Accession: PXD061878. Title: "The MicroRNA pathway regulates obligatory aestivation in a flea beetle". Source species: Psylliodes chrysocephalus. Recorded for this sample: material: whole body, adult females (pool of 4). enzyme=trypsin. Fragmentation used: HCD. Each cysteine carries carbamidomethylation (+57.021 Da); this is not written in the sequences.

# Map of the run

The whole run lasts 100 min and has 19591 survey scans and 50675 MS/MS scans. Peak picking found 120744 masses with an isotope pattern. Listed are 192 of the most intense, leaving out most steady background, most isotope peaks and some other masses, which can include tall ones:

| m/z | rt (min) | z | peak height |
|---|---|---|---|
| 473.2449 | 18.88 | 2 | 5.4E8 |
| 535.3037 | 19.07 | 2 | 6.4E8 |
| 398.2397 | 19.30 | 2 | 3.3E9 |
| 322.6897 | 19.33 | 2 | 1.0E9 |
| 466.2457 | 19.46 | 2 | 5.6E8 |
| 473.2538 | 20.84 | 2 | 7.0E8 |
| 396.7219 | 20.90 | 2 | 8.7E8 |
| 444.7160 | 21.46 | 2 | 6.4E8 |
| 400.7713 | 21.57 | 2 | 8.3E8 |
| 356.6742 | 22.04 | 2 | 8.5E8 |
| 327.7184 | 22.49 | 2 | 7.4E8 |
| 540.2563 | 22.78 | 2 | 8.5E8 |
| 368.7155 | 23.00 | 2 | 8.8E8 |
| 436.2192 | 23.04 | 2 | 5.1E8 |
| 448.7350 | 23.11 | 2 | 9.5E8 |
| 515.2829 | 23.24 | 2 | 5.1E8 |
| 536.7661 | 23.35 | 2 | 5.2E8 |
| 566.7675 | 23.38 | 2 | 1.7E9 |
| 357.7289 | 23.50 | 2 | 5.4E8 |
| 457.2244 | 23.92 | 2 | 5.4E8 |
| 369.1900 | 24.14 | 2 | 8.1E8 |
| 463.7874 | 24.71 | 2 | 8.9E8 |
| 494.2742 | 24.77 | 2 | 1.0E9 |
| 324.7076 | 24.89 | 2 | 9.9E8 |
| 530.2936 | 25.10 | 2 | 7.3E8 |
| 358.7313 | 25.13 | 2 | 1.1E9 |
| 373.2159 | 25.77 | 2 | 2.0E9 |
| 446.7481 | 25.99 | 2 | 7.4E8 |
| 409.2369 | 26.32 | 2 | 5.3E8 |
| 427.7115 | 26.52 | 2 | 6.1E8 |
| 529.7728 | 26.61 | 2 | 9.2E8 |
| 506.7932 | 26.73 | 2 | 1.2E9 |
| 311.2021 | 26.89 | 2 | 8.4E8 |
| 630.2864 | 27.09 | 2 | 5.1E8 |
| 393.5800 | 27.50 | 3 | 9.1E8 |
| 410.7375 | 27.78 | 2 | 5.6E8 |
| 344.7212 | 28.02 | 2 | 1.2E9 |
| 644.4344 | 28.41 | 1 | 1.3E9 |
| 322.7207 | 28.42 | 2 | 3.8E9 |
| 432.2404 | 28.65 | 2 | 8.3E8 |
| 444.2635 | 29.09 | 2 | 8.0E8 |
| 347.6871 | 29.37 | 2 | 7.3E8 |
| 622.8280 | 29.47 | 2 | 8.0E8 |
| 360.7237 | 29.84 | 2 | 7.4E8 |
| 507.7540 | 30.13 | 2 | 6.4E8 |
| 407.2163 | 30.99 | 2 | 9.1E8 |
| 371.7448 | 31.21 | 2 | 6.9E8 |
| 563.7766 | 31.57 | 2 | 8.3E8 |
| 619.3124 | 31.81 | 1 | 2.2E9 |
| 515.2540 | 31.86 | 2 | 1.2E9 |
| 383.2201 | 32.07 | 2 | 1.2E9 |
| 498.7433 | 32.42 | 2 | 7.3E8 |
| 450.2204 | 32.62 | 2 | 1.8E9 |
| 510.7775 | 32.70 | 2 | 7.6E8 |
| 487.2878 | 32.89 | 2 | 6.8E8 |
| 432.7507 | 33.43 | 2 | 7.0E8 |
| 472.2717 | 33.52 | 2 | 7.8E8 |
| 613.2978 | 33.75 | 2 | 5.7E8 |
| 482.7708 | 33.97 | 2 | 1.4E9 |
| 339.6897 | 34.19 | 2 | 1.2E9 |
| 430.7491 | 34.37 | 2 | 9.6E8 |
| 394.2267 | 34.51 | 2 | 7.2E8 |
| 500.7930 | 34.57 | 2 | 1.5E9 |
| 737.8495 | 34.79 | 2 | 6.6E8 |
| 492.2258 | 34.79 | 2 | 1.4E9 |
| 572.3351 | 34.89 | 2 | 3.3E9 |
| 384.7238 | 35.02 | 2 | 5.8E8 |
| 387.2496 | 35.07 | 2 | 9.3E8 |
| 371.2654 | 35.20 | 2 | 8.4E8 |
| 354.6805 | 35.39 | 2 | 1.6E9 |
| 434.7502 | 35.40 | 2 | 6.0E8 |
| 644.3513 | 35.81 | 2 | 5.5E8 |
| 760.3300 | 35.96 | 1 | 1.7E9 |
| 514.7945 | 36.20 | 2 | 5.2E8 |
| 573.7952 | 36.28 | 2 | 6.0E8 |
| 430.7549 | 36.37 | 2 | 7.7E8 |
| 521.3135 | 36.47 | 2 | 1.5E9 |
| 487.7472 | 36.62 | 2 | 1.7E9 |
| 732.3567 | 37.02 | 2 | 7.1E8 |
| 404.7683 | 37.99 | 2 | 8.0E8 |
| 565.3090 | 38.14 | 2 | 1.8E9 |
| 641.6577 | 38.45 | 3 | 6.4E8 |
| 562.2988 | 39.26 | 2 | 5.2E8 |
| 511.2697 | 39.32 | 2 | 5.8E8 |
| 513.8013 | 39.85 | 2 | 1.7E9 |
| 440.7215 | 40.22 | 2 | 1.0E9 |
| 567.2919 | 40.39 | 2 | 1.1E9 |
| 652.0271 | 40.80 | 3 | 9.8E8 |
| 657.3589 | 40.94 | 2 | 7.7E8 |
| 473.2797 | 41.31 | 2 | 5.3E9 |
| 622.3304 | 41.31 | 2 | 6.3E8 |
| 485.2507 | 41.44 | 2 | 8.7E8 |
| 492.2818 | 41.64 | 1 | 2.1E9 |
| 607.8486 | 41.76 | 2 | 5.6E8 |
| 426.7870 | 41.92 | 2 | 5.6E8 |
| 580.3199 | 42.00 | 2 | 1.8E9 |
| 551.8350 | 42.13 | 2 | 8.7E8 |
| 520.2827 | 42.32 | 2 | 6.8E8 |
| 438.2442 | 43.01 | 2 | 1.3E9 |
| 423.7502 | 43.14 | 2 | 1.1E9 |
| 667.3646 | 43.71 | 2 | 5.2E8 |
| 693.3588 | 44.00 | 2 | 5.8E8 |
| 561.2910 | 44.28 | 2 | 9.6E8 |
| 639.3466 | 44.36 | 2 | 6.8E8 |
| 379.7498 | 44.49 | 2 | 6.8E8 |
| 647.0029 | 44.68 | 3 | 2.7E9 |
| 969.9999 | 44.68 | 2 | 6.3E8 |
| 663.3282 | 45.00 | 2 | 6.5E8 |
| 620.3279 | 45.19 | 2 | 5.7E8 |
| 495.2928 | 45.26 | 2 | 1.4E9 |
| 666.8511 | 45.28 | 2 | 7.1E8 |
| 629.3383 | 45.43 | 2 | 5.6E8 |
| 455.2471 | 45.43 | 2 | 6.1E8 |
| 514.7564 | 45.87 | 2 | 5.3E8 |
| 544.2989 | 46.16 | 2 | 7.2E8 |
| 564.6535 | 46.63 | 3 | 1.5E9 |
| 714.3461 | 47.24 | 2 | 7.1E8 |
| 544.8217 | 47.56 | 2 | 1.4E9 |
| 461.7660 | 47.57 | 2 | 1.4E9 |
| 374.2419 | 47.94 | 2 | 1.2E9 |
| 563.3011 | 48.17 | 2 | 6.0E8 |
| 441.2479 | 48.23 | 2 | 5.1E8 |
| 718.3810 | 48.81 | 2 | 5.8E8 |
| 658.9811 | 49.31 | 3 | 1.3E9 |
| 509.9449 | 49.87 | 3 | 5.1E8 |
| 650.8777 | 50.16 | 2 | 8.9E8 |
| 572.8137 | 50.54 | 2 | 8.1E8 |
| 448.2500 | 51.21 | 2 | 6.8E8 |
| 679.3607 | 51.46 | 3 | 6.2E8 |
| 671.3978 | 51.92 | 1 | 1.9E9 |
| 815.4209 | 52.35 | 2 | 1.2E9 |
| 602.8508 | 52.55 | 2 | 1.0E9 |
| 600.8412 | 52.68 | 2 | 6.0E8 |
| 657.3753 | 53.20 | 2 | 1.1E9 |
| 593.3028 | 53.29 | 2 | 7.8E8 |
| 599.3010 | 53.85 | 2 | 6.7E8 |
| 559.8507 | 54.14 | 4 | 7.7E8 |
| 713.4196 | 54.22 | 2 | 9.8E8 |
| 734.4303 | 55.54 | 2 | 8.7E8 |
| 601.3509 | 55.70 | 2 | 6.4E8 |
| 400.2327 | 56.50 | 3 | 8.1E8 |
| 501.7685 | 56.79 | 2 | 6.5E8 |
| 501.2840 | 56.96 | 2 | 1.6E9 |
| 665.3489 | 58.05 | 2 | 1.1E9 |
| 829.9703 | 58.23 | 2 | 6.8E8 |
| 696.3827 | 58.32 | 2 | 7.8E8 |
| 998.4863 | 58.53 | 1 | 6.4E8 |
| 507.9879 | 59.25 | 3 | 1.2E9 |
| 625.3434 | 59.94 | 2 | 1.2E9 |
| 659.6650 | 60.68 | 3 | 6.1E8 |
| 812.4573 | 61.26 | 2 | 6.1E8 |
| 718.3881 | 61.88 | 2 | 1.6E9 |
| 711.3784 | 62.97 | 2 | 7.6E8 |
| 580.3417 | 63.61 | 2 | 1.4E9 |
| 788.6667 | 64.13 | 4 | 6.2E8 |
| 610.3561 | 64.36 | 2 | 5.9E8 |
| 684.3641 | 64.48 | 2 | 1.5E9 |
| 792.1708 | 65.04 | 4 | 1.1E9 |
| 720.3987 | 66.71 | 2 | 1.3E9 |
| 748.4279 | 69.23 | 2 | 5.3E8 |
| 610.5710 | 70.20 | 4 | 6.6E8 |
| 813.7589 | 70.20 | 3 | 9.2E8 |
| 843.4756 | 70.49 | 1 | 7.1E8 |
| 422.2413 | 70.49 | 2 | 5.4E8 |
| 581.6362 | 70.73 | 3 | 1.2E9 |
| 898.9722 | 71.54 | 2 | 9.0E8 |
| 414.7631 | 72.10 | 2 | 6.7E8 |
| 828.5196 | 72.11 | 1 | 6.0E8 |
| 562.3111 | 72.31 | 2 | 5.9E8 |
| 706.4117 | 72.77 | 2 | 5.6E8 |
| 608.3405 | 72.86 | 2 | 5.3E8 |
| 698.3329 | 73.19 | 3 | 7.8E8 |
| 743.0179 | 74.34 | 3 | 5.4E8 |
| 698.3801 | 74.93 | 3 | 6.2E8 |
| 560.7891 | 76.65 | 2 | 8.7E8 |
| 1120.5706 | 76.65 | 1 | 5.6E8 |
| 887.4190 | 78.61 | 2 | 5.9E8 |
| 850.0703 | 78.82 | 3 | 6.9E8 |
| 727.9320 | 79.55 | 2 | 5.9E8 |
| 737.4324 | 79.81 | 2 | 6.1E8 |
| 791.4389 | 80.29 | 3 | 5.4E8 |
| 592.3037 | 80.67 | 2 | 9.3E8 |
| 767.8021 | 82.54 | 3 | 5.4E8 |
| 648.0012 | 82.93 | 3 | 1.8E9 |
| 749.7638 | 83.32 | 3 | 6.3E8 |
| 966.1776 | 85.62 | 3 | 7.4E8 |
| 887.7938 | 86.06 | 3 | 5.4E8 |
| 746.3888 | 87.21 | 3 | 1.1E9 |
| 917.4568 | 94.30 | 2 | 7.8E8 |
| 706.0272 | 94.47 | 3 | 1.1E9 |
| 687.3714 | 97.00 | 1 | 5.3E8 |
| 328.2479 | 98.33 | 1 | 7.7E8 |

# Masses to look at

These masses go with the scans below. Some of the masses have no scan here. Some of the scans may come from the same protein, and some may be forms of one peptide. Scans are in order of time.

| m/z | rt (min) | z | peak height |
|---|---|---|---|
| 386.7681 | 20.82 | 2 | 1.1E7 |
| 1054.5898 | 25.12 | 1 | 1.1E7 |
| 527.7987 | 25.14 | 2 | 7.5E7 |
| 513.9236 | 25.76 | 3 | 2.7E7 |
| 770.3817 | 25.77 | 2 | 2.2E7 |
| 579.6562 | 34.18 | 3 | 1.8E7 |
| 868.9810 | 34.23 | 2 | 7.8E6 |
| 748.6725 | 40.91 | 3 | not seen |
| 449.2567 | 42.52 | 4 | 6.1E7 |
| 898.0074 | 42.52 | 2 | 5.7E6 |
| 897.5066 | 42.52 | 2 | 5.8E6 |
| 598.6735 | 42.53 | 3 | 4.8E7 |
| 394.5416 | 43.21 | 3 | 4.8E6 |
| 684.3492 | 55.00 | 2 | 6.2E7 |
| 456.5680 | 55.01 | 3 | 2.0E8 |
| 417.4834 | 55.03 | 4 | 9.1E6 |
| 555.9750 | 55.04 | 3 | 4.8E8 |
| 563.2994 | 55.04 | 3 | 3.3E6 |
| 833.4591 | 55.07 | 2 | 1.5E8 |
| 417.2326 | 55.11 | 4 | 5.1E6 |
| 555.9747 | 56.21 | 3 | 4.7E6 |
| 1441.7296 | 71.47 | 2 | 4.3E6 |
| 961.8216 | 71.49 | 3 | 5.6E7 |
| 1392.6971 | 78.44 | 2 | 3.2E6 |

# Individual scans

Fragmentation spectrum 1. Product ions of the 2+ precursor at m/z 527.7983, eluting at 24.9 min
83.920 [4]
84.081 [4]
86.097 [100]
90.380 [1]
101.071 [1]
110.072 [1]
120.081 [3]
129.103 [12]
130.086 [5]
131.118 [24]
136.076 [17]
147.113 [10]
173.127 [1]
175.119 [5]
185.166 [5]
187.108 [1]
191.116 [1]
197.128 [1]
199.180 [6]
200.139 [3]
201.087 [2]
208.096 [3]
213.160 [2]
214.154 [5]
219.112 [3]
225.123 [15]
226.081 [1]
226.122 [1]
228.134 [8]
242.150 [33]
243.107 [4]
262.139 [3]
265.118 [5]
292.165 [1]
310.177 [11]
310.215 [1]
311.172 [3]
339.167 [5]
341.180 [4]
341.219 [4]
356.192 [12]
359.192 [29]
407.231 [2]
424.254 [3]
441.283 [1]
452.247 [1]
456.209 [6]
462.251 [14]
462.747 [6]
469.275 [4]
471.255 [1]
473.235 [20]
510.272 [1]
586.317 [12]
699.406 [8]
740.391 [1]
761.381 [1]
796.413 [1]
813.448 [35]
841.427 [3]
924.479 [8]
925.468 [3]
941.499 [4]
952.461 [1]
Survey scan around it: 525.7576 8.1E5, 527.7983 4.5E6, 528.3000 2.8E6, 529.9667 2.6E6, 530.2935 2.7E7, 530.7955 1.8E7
Leading candidate: IQNLINPDK (99%)
From: Serpin domain-containing protein (PSYICH_LOCUS5974, A0A9P0CSX8)
Peak annotations:
84.081 → imm. K-NH3
86.097 → imm. L/I
101.071 → imm. Q
129.103 → y1-H2O
130.086 → y1-NH3
147.113 → y1
200.139 → NL-CO internal
214.154 → a2
225.123 → b2-NH3
228.134 → NL internal
242.150 → b2
243.107 → QN internal
262.139 → y2
339.167 → b3-NH3
341.180 → y3-H2O
341.219 → NLI internal
356.192 → b3
359.192 → y3
407.231 → y7 2+
441.283 → a4
452.247 → b4-NH3
456.209 → y4-NH3
462.251 → y8-H2O 2+
462.747 → y8-NH3 2+
469.275 → b4
471.255 → y8 2+
473.235 → y4
586.317 → y5
699.406 → y6
796.413 → y7-NH3
813.448 → y7
924.479 → y8-NH3
941.499 → y8

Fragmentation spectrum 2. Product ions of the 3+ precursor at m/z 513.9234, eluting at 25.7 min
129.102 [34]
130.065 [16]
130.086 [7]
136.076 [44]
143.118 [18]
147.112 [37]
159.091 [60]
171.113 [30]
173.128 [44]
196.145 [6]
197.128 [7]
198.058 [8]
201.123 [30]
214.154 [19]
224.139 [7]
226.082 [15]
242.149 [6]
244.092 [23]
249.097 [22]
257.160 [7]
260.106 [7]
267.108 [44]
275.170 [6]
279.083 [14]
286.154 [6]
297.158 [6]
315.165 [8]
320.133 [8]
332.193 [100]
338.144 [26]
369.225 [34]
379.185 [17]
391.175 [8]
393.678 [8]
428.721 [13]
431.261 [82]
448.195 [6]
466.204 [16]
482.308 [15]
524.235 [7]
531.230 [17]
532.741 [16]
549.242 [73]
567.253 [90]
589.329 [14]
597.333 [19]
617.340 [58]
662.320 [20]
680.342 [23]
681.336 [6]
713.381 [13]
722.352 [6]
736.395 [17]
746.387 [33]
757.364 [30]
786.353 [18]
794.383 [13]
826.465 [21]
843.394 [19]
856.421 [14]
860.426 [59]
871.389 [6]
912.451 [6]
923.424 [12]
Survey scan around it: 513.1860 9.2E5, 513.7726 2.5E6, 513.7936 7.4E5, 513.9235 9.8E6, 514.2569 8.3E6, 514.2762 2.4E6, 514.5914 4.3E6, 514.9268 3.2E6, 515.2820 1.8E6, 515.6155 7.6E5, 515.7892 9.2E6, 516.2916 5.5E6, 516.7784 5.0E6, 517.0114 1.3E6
Leading candidate: EHAAGTINEWVGQK (99%)
From: Serpin domain-containing protein (PSYICH_LOCUS5974, A0A9P0CSX8)
Peak annotations:
129.102 → y1-H2O
130.086 → y1-NH3
147.112 → y1
159.091 → imm. W
226.082 → NE-H2O internal
244.092 → NE internal
249.097 → b2-H2O
257.160 → y2-H2O
267.108 → b2
275.170 → y2
286.154 → WV internal
315.165 → y3-NH3
320.133 → b3-H2O
332.193 → y3
338.144 → b3
391.175 → b4-H2O
431.261 → y4
448.195 → b5-H2O
466.204 → b5
549.242 → b6-H2O
567.253 → b6
617.340 → y5
662.320 → b7-H2O
680.342 → b7
746.387 → y6
794.383 → b8
843.394 → y7-NH3
860.426 → y7
923.424 → b9

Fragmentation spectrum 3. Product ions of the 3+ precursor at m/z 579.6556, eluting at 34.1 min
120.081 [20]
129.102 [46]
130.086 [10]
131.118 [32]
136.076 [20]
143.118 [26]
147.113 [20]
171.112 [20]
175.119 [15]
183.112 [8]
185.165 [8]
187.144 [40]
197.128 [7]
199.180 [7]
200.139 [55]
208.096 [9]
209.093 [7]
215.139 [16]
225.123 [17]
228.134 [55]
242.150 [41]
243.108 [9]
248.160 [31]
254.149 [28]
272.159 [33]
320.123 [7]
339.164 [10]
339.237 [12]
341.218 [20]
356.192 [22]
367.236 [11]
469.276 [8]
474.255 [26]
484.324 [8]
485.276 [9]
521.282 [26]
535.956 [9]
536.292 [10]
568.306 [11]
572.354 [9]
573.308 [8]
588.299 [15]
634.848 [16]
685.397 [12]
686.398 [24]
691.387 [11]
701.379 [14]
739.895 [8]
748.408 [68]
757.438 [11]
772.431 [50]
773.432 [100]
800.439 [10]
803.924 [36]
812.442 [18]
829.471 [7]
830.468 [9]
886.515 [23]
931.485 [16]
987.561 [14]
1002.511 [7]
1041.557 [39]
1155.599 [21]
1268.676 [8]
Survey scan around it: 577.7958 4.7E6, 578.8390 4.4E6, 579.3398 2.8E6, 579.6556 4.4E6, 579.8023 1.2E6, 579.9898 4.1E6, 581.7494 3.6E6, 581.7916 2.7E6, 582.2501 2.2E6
Relative to scan 1, the neutral mass is about 682.36 Da heavier. Recurring here: that scan's b2, b3, b4 and y1. Shifted by that mass, divided by the ion's charge: that scan's y3 to 1041.557 (y9 here), y4 to 1155.599 (y10 here), y5 to 1268.676 (y11 here), y7 2+ to 748.408 (y13 2+ here), y8 2+ to 812.442 (y14 2+ here).
Leading candidate: IQNLINPDKLNPETK (99%)
From: Serpin domain-containing protein (PSYICH_LOCUS5974, A0A9P0CSX8)
Peak annotations:
129.102 → y1-H2O
130.086 → y1-NH3
147.113 → y1
225.123 → b2-NH3
242.150 → b2
248.160 → y2
339.164 → b3-NH3
341.218 → NLI internal
356.192 → b3
469.276 → b4
474.255 → y4
521.282 → y9 2+
568.306 → PDKLN internal
588.299 → y5
634.848 → y11 2+
691.387 → y12 2+
701.379 → y6
739.895 → y13-NH3 2+
748.408 → y13 2+
803.924 → y14-NH3 2+
812.442 → y14 2+
829.471 → y7
1041.557 → y9
1155.599 → y10
1268.676 → y11
Looks chimeric with: GLTISNSPVIR/2 at m/z 578.84, with b2 171.112, y1 175.119, b3 272.159, y4 484.324, y6 685.397, y7 772.431

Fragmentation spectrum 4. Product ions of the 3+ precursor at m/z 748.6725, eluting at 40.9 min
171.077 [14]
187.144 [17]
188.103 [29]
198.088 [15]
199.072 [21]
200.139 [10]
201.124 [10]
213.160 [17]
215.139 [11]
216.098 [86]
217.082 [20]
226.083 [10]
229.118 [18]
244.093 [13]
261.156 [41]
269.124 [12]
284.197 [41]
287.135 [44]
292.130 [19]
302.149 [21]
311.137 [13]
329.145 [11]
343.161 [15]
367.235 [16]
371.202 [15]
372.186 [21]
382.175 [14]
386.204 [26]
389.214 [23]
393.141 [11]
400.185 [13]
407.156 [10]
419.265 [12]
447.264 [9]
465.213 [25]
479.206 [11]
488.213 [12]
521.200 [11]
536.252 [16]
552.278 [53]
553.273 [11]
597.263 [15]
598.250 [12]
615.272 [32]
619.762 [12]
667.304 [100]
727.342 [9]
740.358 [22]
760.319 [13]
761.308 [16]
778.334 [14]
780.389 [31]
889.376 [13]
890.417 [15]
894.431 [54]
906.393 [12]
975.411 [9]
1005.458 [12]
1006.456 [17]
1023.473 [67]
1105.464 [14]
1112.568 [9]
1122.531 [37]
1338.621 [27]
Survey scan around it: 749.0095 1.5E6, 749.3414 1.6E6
Leading candidate: NTAVNDYQSEVENLDYQNK (50%); or NTAVNDYQSEVENIDYQNK (50%)
Mass alone cannot separate the I and L versions.
From: Serpin domain-containing protein (PSYICH_LOCUS5974, A0A9P0CSX8)
Peak annotations (best match):
188.103 → a2
198.088 → b2-H2O
199.072 → b2-NH3
201.124 → EV-CO internal
216.098 → b2
217.082 → SE internal
226.083 → EN-H2O internal
229.118 → EV internal
244.093 → EN internal
261.156 → y2
269.124 → b3-H2O
287.135 → b3
292.130 → YQ internal
329.145 → VND internal
343.161 → VEN internal
371.202 → y3-H2O
372.186 → y3-NH3
386.204 → b4
389.214 → y3
393.141 → NDY internal
400.185 → AVND internal
407.156 → DYQ internal
521.200 → NDYQ internal
552.278 → y4
597.263 → b6-H2O
598.250 → b6-NH3
615.272 → b6
667.304 → y5
760.319 → b7-H2O
761.308 → b7-NH3
778.334 → b7
780.389 → y6
889.376 → b8-NH3
894.431 → y7
906.393 → b8
975.411 → b9-H2O
1005.458 → y8-H2O
1006.456 → y8-NH3
1023.473 → y8
1338.621 → y11

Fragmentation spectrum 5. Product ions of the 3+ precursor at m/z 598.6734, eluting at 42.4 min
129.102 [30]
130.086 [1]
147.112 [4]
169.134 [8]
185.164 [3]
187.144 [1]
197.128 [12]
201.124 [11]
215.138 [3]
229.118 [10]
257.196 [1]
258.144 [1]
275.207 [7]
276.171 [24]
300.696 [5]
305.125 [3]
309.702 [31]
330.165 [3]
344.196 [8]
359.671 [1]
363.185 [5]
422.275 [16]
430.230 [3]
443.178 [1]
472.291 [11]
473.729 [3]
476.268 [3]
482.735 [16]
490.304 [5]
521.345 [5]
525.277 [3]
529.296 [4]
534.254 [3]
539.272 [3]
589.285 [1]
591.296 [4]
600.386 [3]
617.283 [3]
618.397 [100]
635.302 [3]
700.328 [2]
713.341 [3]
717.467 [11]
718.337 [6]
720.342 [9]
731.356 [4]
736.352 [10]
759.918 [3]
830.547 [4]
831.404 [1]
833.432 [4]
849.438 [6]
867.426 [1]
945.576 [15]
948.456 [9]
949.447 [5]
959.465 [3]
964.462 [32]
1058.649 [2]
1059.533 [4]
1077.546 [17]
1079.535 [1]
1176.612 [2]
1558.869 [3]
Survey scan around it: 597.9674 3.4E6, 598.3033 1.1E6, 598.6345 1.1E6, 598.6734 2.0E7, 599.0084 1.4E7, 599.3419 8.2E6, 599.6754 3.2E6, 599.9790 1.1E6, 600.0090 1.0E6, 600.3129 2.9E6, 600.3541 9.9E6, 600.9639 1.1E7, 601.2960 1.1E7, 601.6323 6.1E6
Leading candidate: FKEETTIDLVPVFKK (99%)
From: Serpin domain-containing protein (PSYICH_LOCUS5974, A0A9P0CSX8)
Peak annotations:
129.102 → y1-H2O
130.086 → y1-NH3
147.112 → y1
169.134 → VP-CO internal
187.144 → TI-CO internal
197.128 → VP internal
201.124 → ID-CO internal
215.138 → TI internal
229.118 → ID internal
257.196 → y2-H2O
258.144 → KE internal
275.207 → y2
276.171 → b2
309.702 → y5 2+
330.165 → TID internal
344.196 → PVF internal
359.671 → b6-H2O 2+
422.275 → y3
472.291 → PVFK internal
473.729 → b8-H2O 2+
482.735 → b8 2+
521.345 → y4
534.254 → b4
539.272 → b9 2+
617.283 → b5-H2O
618.397 → y5
635.302 → b5
717.467 → y6
718.337 → b6-H2O
736.352 → b6
759.918 → y13 2+
830.547 → y7
849.438 → b7
945.576 → y8
964.462 → b8
1058.649 → y9
1059.533 → b9-H2O
1077.546 → b9
1176.612 → b10

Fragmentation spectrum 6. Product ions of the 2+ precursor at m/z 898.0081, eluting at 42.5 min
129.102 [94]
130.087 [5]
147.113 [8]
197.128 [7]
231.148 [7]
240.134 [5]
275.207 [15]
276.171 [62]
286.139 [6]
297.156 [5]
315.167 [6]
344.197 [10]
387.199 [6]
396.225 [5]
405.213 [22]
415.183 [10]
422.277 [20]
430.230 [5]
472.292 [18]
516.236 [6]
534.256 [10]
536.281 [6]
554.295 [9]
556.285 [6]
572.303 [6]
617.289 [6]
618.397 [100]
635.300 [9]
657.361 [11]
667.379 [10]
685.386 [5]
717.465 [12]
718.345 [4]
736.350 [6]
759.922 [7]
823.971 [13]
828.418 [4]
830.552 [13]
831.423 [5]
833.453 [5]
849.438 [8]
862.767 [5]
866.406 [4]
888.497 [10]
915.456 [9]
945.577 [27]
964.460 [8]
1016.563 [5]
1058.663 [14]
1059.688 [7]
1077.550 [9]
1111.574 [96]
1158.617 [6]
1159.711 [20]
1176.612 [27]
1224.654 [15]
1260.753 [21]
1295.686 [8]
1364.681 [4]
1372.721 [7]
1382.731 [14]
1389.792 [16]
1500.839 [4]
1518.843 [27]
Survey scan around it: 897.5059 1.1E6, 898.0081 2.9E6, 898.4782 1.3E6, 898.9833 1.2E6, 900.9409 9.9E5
Leading candidate: FKEETTIDLVPVFKK at M+1 (99%)
From: Serpin domain-containing protein (PSYICH_LOCUS5974, A0A9P0CSX8)
Peak annotations:
129.102 → y1-H2O
130.087 → y1-NH3
147.113 → y1
197.128 → VP internal
275.207 → y2
276.171 → b2
344.197 → PVF internal
387.199 → b3-H2O
405.213 → b3
422.277 → y3
472.292 → PVFK internal
534.256 → b4
617.289 → b5-H2O
618.397 → y5
635.300 → b5
717.465 → y6
718.345 → b6-H2O
736.350 → b6
759.922 → y13 2+
823.971 → y14 2+
830.552 → y7
831.423 → b7-H2O
849.438 → b7
888.497 → p-H2O 2+
945.577 → y8
964.460 → b8
1058.663 → y9
1077.550 → b9
1158.617 → b10-H2O
1159.711 → y10
1176.612 → b10
1260.753 → y11
1372.721 → b12
1389.792 → y12
1500.839 → y13-H2O
1518.843 → y13

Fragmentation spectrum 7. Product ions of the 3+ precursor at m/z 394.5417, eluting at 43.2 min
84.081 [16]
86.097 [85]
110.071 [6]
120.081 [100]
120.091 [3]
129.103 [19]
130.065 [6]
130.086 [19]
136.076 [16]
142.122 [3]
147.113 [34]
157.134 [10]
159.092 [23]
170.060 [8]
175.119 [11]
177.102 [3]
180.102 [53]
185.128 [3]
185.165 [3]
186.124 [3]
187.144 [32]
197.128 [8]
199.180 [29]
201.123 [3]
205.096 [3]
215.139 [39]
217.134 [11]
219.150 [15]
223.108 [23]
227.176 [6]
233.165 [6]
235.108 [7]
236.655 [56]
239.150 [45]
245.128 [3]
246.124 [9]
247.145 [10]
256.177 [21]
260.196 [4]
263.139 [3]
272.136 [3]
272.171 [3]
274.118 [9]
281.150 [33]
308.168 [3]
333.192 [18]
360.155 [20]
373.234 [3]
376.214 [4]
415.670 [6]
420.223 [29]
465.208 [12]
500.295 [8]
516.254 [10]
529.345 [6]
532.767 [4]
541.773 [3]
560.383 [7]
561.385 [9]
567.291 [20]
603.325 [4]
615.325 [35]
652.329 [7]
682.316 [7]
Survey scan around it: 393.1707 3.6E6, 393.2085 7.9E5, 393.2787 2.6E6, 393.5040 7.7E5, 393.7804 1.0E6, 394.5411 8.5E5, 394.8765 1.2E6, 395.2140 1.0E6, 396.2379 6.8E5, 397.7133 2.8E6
Leading candidate: VRPFDFSWK (99%)
From: Serpin domain-containing protein (PSYICH_LOCUS5974, A0A9P0CSX8)
Peak annotations:
84.081 → imm. K-NH3
120.081 → b2-NH3 2+
129.103 → y1-H2O
130.086 → y1-NH3
147.113 → y1
159.092 → imm. W
239.150 → b2-NH3
256.177 → b2
308.168 → b5 2+
333.192 → y2
360.155 → PFD internal
420.223 → y3
500.295 → b4
516.254 → RPFD internal
532.767 → y8-H2O 2+
541.773 → y8 2+
567.291 → y4
615.325 → b5
682.316 → y5

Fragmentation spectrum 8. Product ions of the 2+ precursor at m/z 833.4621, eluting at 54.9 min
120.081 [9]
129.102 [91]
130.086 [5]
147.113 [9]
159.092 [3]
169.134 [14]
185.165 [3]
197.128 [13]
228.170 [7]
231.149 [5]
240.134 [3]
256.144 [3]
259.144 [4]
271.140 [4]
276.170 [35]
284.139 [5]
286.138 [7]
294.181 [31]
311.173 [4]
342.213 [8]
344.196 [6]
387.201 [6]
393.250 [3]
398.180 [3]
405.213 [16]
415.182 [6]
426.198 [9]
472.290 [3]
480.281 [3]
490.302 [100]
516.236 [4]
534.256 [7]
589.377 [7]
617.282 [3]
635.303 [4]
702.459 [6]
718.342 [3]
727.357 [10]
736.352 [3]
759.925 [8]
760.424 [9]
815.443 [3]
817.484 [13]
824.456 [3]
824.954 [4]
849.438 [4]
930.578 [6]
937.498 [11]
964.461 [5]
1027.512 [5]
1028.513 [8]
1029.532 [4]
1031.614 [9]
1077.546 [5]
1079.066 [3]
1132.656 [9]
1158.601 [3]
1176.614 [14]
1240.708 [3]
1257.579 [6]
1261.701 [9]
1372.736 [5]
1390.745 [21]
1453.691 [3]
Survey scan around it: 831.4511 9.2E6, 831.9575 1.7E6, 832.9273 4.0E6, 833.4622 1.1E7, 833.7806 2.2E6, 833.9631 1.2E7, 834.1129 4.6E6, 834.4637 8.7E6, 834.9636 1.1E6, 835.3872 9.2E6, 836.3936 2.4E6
Compared with scan 5, this peptide measures about 128.09 Da lighter. The peaks in common include that scan's b4, b5, b6, b7, b8, b9, b10 and y1. Moved by the same mass: that scan's y3 to 294.181 (y2 here), y4 to 393.250 (y3 here), y5 to 490.302 (y4 here), y6 to 589.377 (y5 here), y7 to 702.459 (y6 here).
Leading candidate: FKEETTIDLVPVFK (99%)
From: Serpin domain-containing protein (PSYICH_LOCUS5974, A0A9P0CSX8)
Peak annotations:
120.081 → imm. F
129.102 → y1-H2O
130.086 → y1-NH3
147.113 → y1
169.134 → VP-CO internal
197.128 → VP internal
259.144 → b2-NH3
276.170 → b2
294.181 → y2
344.196 → PVF internal
387.201 → b3-H2O
393.250 → y3
405.213 → b3
472.290 → y4-H2O
490.302 → y4
534.256 → b4
589.377 → y5
635.303 → b5
702.459 → y6
718.342 → b6-H2O
736.352 → b6
759.925 → y13 2+
760.424 → y13 2+ isotope
817.484 → y7
824.456 → p-H2O 2+
824.954 → p-H2O 2+ isotope
849.438 → b7
964.461 → b8
1031.614 → y9
1077.546 → b9
1132.656 → y10
1158.601 → b10-H2O
1176.614 → b10
1261.701 → y11
1372.736 → b12
1390.745 → y12

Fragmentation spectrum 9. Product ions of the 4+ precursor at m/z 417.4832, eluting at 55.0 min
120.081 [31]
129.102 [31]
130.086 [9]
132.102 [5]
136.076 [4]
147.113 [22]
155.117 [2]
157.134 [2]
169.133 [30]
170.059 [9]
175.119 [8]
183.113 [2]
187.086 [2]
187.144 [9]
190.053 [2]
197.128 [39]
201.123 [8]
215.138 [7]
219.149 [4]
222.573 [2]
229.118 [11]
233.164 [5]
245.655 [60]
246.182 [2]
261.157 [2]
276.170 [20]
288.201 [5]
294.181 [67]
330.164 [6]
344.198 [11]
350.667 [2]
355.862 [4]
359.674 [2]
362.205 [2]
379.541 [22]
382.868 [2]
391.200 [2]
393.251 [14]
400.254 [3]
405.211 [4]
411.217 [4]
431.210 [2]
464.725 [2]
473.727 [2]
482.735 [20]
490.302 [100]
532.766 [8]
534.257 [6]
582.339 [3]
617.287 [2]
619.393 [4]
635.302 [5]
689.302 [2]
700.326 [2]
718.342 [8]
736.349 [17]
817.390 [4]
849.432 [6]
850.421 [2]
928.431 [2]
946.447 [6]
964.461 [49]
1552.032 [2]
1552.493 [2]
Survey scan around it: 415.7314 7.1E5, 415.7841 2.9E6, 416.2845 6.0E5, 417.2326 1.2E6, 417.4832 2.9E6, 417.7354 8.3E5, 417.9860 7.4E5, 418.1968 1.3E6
Leading candidate: FKEETTIDLVPVFK at M+1 (99%)
From: Serpin domain-containing protein (PSYICH_LOCUS5974, A0A9P0CSX8)
Peak annotations:
120.081 → imm. F
129.102 → y1-H2O
130.086 → y1-NH3
147.113 → y1
187.144 → TI-CO internal
197.128 → y3 2+
201.123 → ID-CO internal
215.138 → TI internal
229.118 → ID internal
245.655 → y4 2+
276.170 → b2
294.181 → y2
330.164 → TID internal
344.198 → PVF internal
359.674 → b6-H2O 2+
393.251 → y3
405.211 → b3
431.210 → TTID internal
473.727 → b8-H2O 2+
482.735 → b8 2+
490.302 → y4
534.257 → b4
617.287 → b5-H2O
635.302 → b5
718.342 → b6-H2O
736.349 → b6
849.432 → b7
946.447 → b8-H2O
964.461 → b8

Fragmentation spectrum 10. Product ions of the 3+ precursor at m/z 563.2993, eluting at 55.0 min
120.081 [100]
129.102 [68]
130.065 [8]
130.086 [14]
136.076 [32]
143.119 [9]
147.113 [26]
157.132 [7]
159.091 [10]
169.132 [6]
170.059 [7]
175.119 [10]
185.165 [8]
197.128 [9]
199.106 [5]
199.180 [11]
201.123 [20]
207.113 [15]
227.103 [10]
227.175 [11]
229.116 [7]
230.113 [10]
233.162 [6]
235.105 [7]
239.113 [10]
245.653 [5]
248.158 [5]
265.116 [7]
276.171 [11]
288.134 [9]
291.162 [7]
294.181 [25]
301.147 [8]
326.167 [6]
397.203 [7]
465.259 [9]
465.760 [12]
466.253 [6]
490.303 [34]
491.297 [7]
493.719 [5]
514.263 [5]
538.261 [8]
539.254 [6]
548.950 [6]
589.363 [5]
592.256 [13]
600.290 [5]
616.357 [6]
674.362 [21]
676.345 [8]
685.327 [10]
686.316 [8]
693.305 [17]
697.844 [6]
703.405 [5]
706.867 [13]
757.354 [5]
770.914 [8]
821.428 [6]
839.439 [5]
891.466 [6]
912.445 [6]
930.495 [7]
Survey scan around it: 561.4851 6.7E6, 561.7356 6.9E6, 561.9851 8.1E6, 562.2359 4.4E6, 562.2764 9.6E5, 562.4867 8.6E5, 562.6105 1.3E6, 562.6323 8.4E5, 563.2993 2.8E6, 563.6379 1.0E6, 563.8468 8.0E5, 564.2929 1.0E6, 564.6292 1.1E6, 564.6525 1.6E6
Compared with scan 8, this peptide measures about 21.97 Da heavier. The peaks in common include scan 8's b2, y1, y2, y4 and y5. Moved by the same mass, divided by the ion's charge: scan 8's y13 2+ to 770.914.
Leading candidate: FKEETTIDLVPVFK and a sodium ion in place of a proton (+21.982 Da), position not fixed by the fragments (90%)
From: Serpin domain-containing protein (PSYICH_LOCUS5974, A0A9P0CSX8)
Peak annotations:
120.081 → imm. F
129.102 → y1-H2O
130.086 → y1-NH3
147.113 → y1
197.128 → y3 2+
245.653 → y4 2+
276.171 → b2
294.181 → y2
490.303 → y4
493.719 → b8 2+
589.363 → y5
706.867 → y12 2+
770.914 → y13 2+

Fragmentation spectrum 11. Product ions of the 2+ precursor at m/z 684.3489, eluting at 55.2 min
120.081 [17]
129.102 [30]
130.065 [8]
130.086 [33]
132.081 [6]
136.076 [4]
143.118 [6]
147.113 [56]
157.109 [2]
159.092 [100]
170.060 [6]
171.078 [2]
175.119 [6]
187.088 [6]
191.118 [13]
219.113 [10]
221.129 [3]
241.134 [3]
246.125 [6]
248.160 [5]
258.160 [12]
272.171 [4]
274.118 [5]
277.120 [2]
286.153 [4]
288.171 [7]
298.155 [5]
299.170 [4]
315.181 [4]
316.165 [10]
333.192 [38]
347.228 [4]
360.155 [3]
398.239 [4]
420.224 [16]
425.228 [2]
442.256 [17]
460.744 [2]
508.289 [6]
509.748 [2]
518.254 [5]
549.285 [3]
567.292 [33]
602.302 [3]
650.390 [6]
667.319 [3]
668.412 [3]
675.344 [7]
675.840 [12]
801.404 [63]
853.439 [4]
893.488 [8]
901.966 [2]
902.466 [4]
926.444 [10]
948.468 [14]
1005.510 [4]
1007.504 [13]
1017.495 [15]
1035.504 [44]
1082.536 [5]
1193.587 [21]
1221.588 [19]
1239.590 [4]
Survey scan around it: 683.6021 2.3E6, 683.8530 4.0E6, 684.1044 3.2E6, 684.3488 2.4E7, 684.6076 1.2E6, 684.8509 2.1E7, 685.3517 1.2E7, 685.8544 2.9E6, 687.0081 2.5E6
Compared with scan 7, this peptide measures about 186.08 Da heavier. The peaks in common include that scan's y1, y2, y3 and y4. Shifted by that mass: that scan's b2 to 442.256 (b3 here), b5 to 801.404 (b6 here).
Leading candidate: WVRPFDFSWK (99%)
From: Serpin domain-containing protein (PSYICH_LOCUS5974, A0A9P0CSX8)
Peak annotations:
120.081 → imm. F
129.102 → y1-H2O
130.086 → y1-NH3
147.113 → y1
159.092 → imm. W
246.125 → SW-CO internal
258.160 → a2
274.118 → SW internal
286.153 → b2
315.181 → y2-H2O
316.165 → y2-NH3
333.192 → y2
360.155 → PFD internal
420.224 → y3
425.228 → b3-NH3
442.256 → b3
518.254 → b8 2+
549.285 → y4-H2O
567.292 → y4
675.344 → p-H2O 2+
675.840 → p-NH3 2+
801.404 → b6
926.444 → y7
948.468 → b7
1007.504 → a8
1017.495 → b8-H2O
1035.504 → b8
1082.536 → y8
1193.587 → a9
1221.588 → b9

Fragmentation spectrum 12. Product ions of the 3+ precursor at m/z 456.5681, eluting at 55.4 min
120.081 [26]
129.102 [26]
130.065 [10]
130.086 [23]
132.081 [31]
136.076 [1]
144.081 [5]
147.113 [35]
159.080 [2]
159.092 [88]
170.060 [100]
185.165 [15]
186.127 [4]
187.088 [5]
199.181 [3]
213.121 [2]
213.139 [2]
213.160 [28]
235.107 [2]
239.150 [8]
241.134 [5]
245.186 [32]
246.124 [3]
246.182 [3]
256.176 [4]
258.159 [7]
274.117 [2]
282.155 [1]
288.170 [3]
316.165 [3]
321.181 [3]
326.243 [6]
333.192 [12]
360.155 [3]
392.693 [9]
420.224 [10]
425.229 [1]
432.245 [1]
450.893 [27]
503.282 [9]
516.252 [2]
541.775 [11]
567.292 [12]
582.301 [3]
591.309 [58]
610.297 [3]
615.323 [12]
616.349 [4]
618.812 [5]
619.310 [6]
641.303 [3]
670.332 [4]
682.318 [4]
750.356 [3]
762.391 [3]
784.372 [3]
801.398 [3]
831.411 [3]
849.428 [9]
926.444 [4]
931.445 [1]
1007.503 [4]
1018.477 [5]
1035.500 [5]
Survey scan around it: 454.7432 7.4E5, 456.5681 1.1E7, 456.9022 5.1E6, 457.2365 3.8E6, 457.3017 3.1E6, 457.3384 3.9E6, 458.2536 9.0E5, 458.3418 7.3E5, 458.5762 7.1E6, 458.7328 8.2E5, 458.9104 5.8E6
The same neutral mass as scan 11, in a different charge state and at about the same time. Recurring here: that scan's b6, b8, y1, y2, y3, y4 and y7.
Leading candidate: WVRPFDFSWK (99%)
From: Serpin domain-containing protein (PSYICH_LOCUS5974, A0A9P0CSX8)
Peak annotations:
120.081 → imm. F
129.102 → y1-H2O
130.086 → y1-NH3
147.113 → y1
159.092 → imm. W
213.121 → b3-NH3 2+
235.107 → FS internal
246.124 → SW-CO internal
256.176 → VR internal
258.159 → a2
274.117 → SW internal
316.165 → y2-NH3
333.192 → y2
360.155 → PFD internal
392.693 → b6-NH3 2+
420.224 → y3
425.229 → b3-NH3
450.893 → p-NH3 3+
516.252 → RPFD internal
541.775 → y8 2+
567.292 → y4
582.301 → y9-H2O 2+
591.309 → y9 2+
682.318 → y5
784.372 → b6-NH3
801.398 → b6
926.444 → y7
931.445 → b7-NH3
1007.503 → a8
1018.477 → b8-NH3
1035.500 → b8

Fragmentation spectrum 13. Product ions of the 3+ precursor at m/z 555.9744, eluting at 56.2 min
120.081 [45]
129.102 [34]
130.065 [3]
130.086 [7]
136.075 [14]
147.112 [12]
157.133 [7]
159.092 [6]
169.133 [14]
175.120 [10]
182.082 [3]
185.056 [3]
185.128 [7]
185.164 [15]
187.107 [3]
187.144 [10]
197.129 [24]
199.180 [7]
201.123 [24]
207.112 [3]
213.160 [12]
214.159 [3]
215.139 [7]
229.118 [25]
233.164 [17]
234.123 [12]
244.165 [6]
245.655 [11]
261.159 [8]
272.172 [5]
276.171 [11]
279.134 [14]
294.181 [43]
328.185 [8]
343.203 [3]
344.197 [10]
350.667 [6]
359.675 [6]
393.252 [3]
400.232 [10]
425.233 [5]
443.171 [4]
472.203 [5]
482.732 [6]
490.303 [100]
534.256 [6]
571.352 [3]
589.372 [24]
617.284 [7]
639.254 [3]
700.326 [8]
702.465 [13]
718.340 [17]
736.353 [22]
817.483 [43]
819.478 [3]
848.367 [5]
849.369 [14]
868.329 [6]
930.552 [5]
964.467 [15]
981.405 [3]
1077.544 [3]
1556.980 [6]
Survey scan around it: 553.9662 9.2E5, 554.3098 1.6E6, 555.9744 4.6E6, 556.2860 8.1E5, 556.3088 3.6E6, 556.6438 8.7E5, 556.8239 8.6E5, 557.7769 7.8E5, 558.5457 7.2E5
Same neutral mass as scan 8, in a different charge state. The peaks in common include scan 8's b8, b9, y1, y2, y3, y4, y5 and y7.
Leading candidate: FKEETTIDLVPVFK (99%)
From: Serpin domain-containing protein (PSYICH_LOCUS5974, A0A9P0CSX8)
Peak annotations:
120.081 → imm. F
129.102 → y1-H2O
130.086 → y1-NH3
147.112 → y1
185.164 → LV-CO internal
187.144 → TI-CO internal
197.129 → y3 2+
201.123 → ID-CO internal
213.160 → LV internal
215.139 → TI internal
229.118 → ID internal
245.655 → y4 2+
276.171 → b2
294.181 → y2
328.185 → DLV internal
344.197 → PVF internal
359.675 → b6-H2O 2+
393.252 → y3
482.732 → b8 2+
490.303 → y4
534.256 → b4
589.372 → y5
718.340 → b6-H2O
736.353 → b6
817.483 → y7
964.467 → b8
1077.544 → b9

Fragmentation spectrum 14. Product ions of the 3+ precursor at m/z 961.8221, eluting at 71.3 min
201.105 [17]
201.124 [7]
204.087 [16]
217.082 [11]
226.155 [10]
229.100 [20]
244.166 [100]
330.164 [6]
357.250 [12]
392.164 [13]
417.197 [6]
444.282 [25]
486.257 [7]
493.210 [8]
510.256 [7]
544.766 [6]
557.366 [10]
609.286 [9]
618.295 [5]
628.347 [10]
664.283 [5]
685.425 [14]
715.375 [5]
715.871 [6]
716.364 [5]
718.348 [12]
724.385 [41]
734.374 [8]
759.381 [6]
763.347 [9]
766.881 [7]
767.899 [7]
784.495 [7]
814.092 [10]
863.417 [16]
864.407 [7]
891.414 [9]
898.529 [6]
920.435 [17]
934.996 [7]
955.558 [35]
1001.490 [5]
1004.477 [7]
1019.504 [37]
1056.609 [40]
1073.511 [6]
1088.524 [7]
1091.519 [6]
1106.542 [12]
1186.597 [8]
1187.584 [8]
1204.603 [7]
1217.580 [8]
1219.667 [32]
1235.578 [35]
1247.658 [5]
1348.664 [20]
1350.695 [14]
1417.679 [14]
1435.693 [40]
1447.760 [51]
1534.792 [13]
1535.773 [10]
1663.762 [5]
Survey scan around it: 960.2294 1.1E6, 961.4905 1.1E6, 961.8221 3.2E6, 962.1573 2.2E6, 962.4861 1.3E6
Leading candidate: KLEDTFEGVSELSPMYTGNVQISIPK at M+1 (99%)
From: Serpin domain-containing protein (PSYICH_LOCUS5974, A0A9P0CSX8)
Peak annotations:
201.105 → PM-CO internal
201.124 → LS internal
217.082 → DT internal
226.155 → y2-H2O
229.100 → PM internal
244.166 → y2
330.164 → SEL internal
357.250 → y3
392.164 → PMY internal
417.197 → SELS internal
444.282 → y4
486.257 → b4
493.210 → PMYT internal
510.256 → b9 2+
544.766 → b10-H2O 2+
557.366 → y5
609.286 → b11-H2O 2+
618.295 → b11 2+
685.425 → y6
715.375 → y13-H2O 2+
715.871 → y13-NH3 2+
716.364 → b6-H2O
718.348 → b13 2+
724.385 → y13 2+
734.374 → b6
759.381 → y14-NH3 2+
766.881 → b14 2+
767.899 → y14 2+
784.495 → y7
863.417 → b7
898.529 → y8
920.435 → b8
955.558 → y9
1001.490 → b9-H2O
1019.504 → b9
1056.609 → y10
1088.524 → b10-H2O
1106.542 → b10
1217.580 → b11-H2O
1219.667 → y11
1235.578 → b11
1348.664 → b12
1350.695 → y12
1417.679 → b13-H2O
1435.693 → b13
1447.760 → y13
1534.792 → y14

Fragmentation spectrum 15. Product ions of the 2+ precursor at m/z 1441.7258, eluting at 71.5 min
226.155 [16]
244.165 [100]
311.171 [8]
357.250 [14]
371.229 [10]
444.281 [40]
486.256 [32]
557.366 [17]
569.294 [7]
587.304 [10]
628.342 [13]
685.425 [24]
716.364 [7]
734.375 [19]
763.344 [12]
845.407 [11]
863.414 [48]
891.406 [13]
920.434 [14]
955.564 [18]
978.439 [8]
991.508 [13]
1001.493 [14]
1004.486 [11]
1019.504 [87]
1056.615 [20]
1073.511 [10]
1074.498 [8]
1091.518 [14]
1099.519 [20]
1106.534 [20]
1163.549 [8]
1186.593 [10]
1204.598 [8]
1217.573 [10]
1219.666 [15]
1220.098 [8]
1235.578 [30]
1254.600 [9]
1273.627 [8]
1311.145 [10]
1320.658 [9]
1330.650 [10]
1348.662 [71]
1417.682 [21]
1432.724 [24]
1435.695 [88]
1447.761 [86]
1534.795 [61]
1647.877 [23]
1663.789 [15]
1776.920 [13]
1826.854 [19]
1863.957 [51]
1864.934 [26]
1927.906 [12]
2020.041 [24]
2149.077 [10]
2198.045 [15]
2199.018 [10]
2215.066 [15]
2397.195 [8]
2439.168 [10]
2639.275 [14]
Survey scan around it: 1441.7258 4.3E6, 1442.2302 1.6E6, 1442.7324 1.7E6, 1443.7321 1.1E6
Leading candidate: KLEDTFEGVSELSPMYTGNVQISIPK (99%)
From: Serpin domain-containing protein (PSYICH_LOCUS5974, A0A9P0CSX8)
Peak annotations:
226.155 → y2-H2O
244.165 → y2
357.250 → y3
371.229 → b3
444.281 → y4
486.256 → b4
557.366 → y5
569.294 → b5-H2O
587.304 → b5
685.425 → y6
716.364 → b6-H2O
734.375 → b6
845.407 → b7-H2O
863.414 → b7
920.434 → b8
955.564 → y9
991.508 → a9
1001.493 → b9-H2O
1019.504 → b9
1099.519 → b20 2+
1106.534 → b10
1163.549 → b21 2+
1217.573 → b11-H2O
1219.666 → y11
1220.098 → b22 2+
1235.578 → b11
1254.600 → b23-H2O 2+
1311.145 → b24-H2O 2+
1330.650 → b12-H2O
1348.662 → b12
1417.682 → b13-H2O
1432.724 → p-H2O 2+
1435.695 → b13
1447.761 → y13
1534.795 → y14
1647.877 → y15
1663.789 → b15
1776.920 → y16
1826.854 → b16
1863.957 → y17
1927.906 → b17
2020.041 → y19
2149.077 → y20
2198.045 → b20
2397.195 → y22
2439.168 → b22
2639.275 → b24

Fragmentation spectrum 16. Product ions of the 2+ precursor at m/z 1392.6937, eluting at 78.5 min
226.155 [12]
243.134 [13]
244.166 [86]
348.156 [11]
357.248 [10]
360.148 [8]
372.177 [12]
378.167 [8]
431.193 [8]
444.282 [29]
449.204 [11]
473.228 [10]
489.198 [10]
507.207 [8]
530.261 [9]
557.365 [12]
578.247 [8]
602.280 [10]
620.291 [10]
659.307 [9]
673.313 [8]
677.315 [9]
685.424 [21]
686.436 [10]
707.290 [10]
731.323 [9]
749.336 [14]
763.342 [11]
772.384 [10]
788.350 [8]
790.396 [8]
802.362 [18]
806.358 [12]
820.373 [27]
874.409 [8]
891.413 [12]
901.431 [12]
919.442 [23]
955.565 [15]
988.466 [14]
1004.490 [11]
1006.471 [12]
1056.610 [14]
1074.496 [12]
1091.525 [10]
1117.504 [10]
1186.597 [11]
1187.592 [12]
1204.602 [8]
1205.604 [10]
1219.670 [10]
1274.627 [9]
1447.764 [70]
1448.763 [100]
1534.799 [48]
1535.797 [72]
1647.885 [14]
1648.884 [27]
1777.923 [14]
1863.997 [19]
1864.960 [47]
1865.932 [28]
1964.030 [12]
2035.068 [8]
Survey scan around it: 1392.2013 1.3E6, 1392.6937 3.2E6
Leading candidate: unknown

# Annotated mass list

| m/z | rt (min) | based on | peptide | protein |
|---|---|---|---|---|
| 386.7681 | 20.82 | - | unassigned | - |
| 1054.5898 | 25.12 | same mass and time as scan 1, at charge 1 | IQNLINPDK | Serpin domain-containing protein (A0A9P0CSX8) |
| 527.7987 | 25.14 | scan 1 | IQNLINPDK | Serpin domain-containing protein (A0A9P0CSX8) |
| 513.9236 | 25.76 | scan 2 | EHAAGTINEWVGQK | Serpin domain-containing protein (A0A9P0CSX8) |
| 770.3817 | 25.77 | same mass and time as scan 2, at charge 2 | EHAAGTINEWVGQK | Serpin domain-containing protein (A0A9P0CSX8) |
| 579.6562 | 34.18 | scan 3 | IQNLINPDKLNPETK | Serpin domain-containing protein (A0A9P0CSX8) |
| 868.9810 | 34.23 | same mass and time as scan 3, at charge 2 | IQNLINPDKLNPETK | Serpin domain-containing protein (A0A9P0CSX8) |
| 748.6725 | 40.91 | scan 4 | NTAVNDYQSEVENLDYQNK (I or L uncertain) | Serpin domain-containing protein (A0A9P0CSX8) |
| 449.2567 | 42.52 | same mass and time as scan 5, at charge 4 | FKEETTIDLVPVFKK | Serpin domain-containing protein (A0A9P0CSX8) |
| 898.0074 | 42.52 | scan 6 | FKEETTIDLVPVFKK at M+1 | Serpin domain-containing protein (A0A9P0CSX8) |
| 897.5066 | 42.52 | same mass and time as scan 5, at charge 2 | FKEETTIDLVPVFKK | Serpin domain-containing protein (A0A9P0CSX8) |
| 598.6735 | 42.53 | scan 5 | FKEETTIDLVPVFKK | Serpin domain-containing protein (A0A9P0CSX8) |
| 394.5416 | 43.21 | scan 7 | VRPFDFSWK | Serpin domain-containing protein (A0A9P0CSX8) |
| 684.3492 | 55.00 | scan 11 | WVRPFDFSWK | Serpin domain-containing protein (A0A9P0CSX8) |
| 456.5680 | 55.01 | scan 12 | WVRPFDFSWK | Serpin domain-containing protein (A0A9P0CSX8) |
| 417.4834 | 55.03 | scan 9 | FKEETTIDLVPVFK at M+1 | Serpin domain-containing protein (A0A9P0CSX8) |
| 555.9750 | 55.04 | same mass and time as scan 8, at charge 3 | FKEETTIDLVPVFK | Serpin domain-containing protein (A0A9P0CSX8) |
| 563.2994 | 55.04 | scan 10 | FKEETTIDLVPVFK with a sodium ion in place of a proton (+21.982 Da) (unlocalised) | Serpin domain-containing protein (A0A9P0CSX8) |
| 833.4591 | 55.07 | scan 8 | FKEETTIDLVPVFK | Serpin domain-containing protein (A0A9P0CSX8) |
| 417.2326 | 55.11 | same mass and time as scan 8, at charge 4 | FKEETTIDLVPVFK | Serpin domain-containing protein (A0A9P0CSX8) |
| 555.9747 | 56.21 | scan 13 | FKEETTIDLVPVFK | Serpin domain-containing protein (A0A9P0CSX8) |
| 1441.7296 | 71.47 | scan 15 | KLEDTFEGVSELSPMYTGNVQISIPK | Serpin domain-containing protein (A0A9P0CSX8) |
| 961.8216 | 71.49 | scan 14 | KLEDTFEGVSELSPMYTGNVQISIPK at M+1 | Serpin domain-containing protein (A0A9P0CSX8) |
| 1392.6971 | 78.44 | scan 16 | unassigned | - |

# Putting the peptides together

- Scans 1, 2, 3, 4, 5, 6, 7, 8, 9, 10, 11, 12, 13, 14 and 15: 9 peptides of Serpin domain-containing protein (PSYICH_LOCUS5974, A0A9P0CSX8). These scans cover residues 129-161, 166-180, 193-202 and 261-301 of its 389 residues.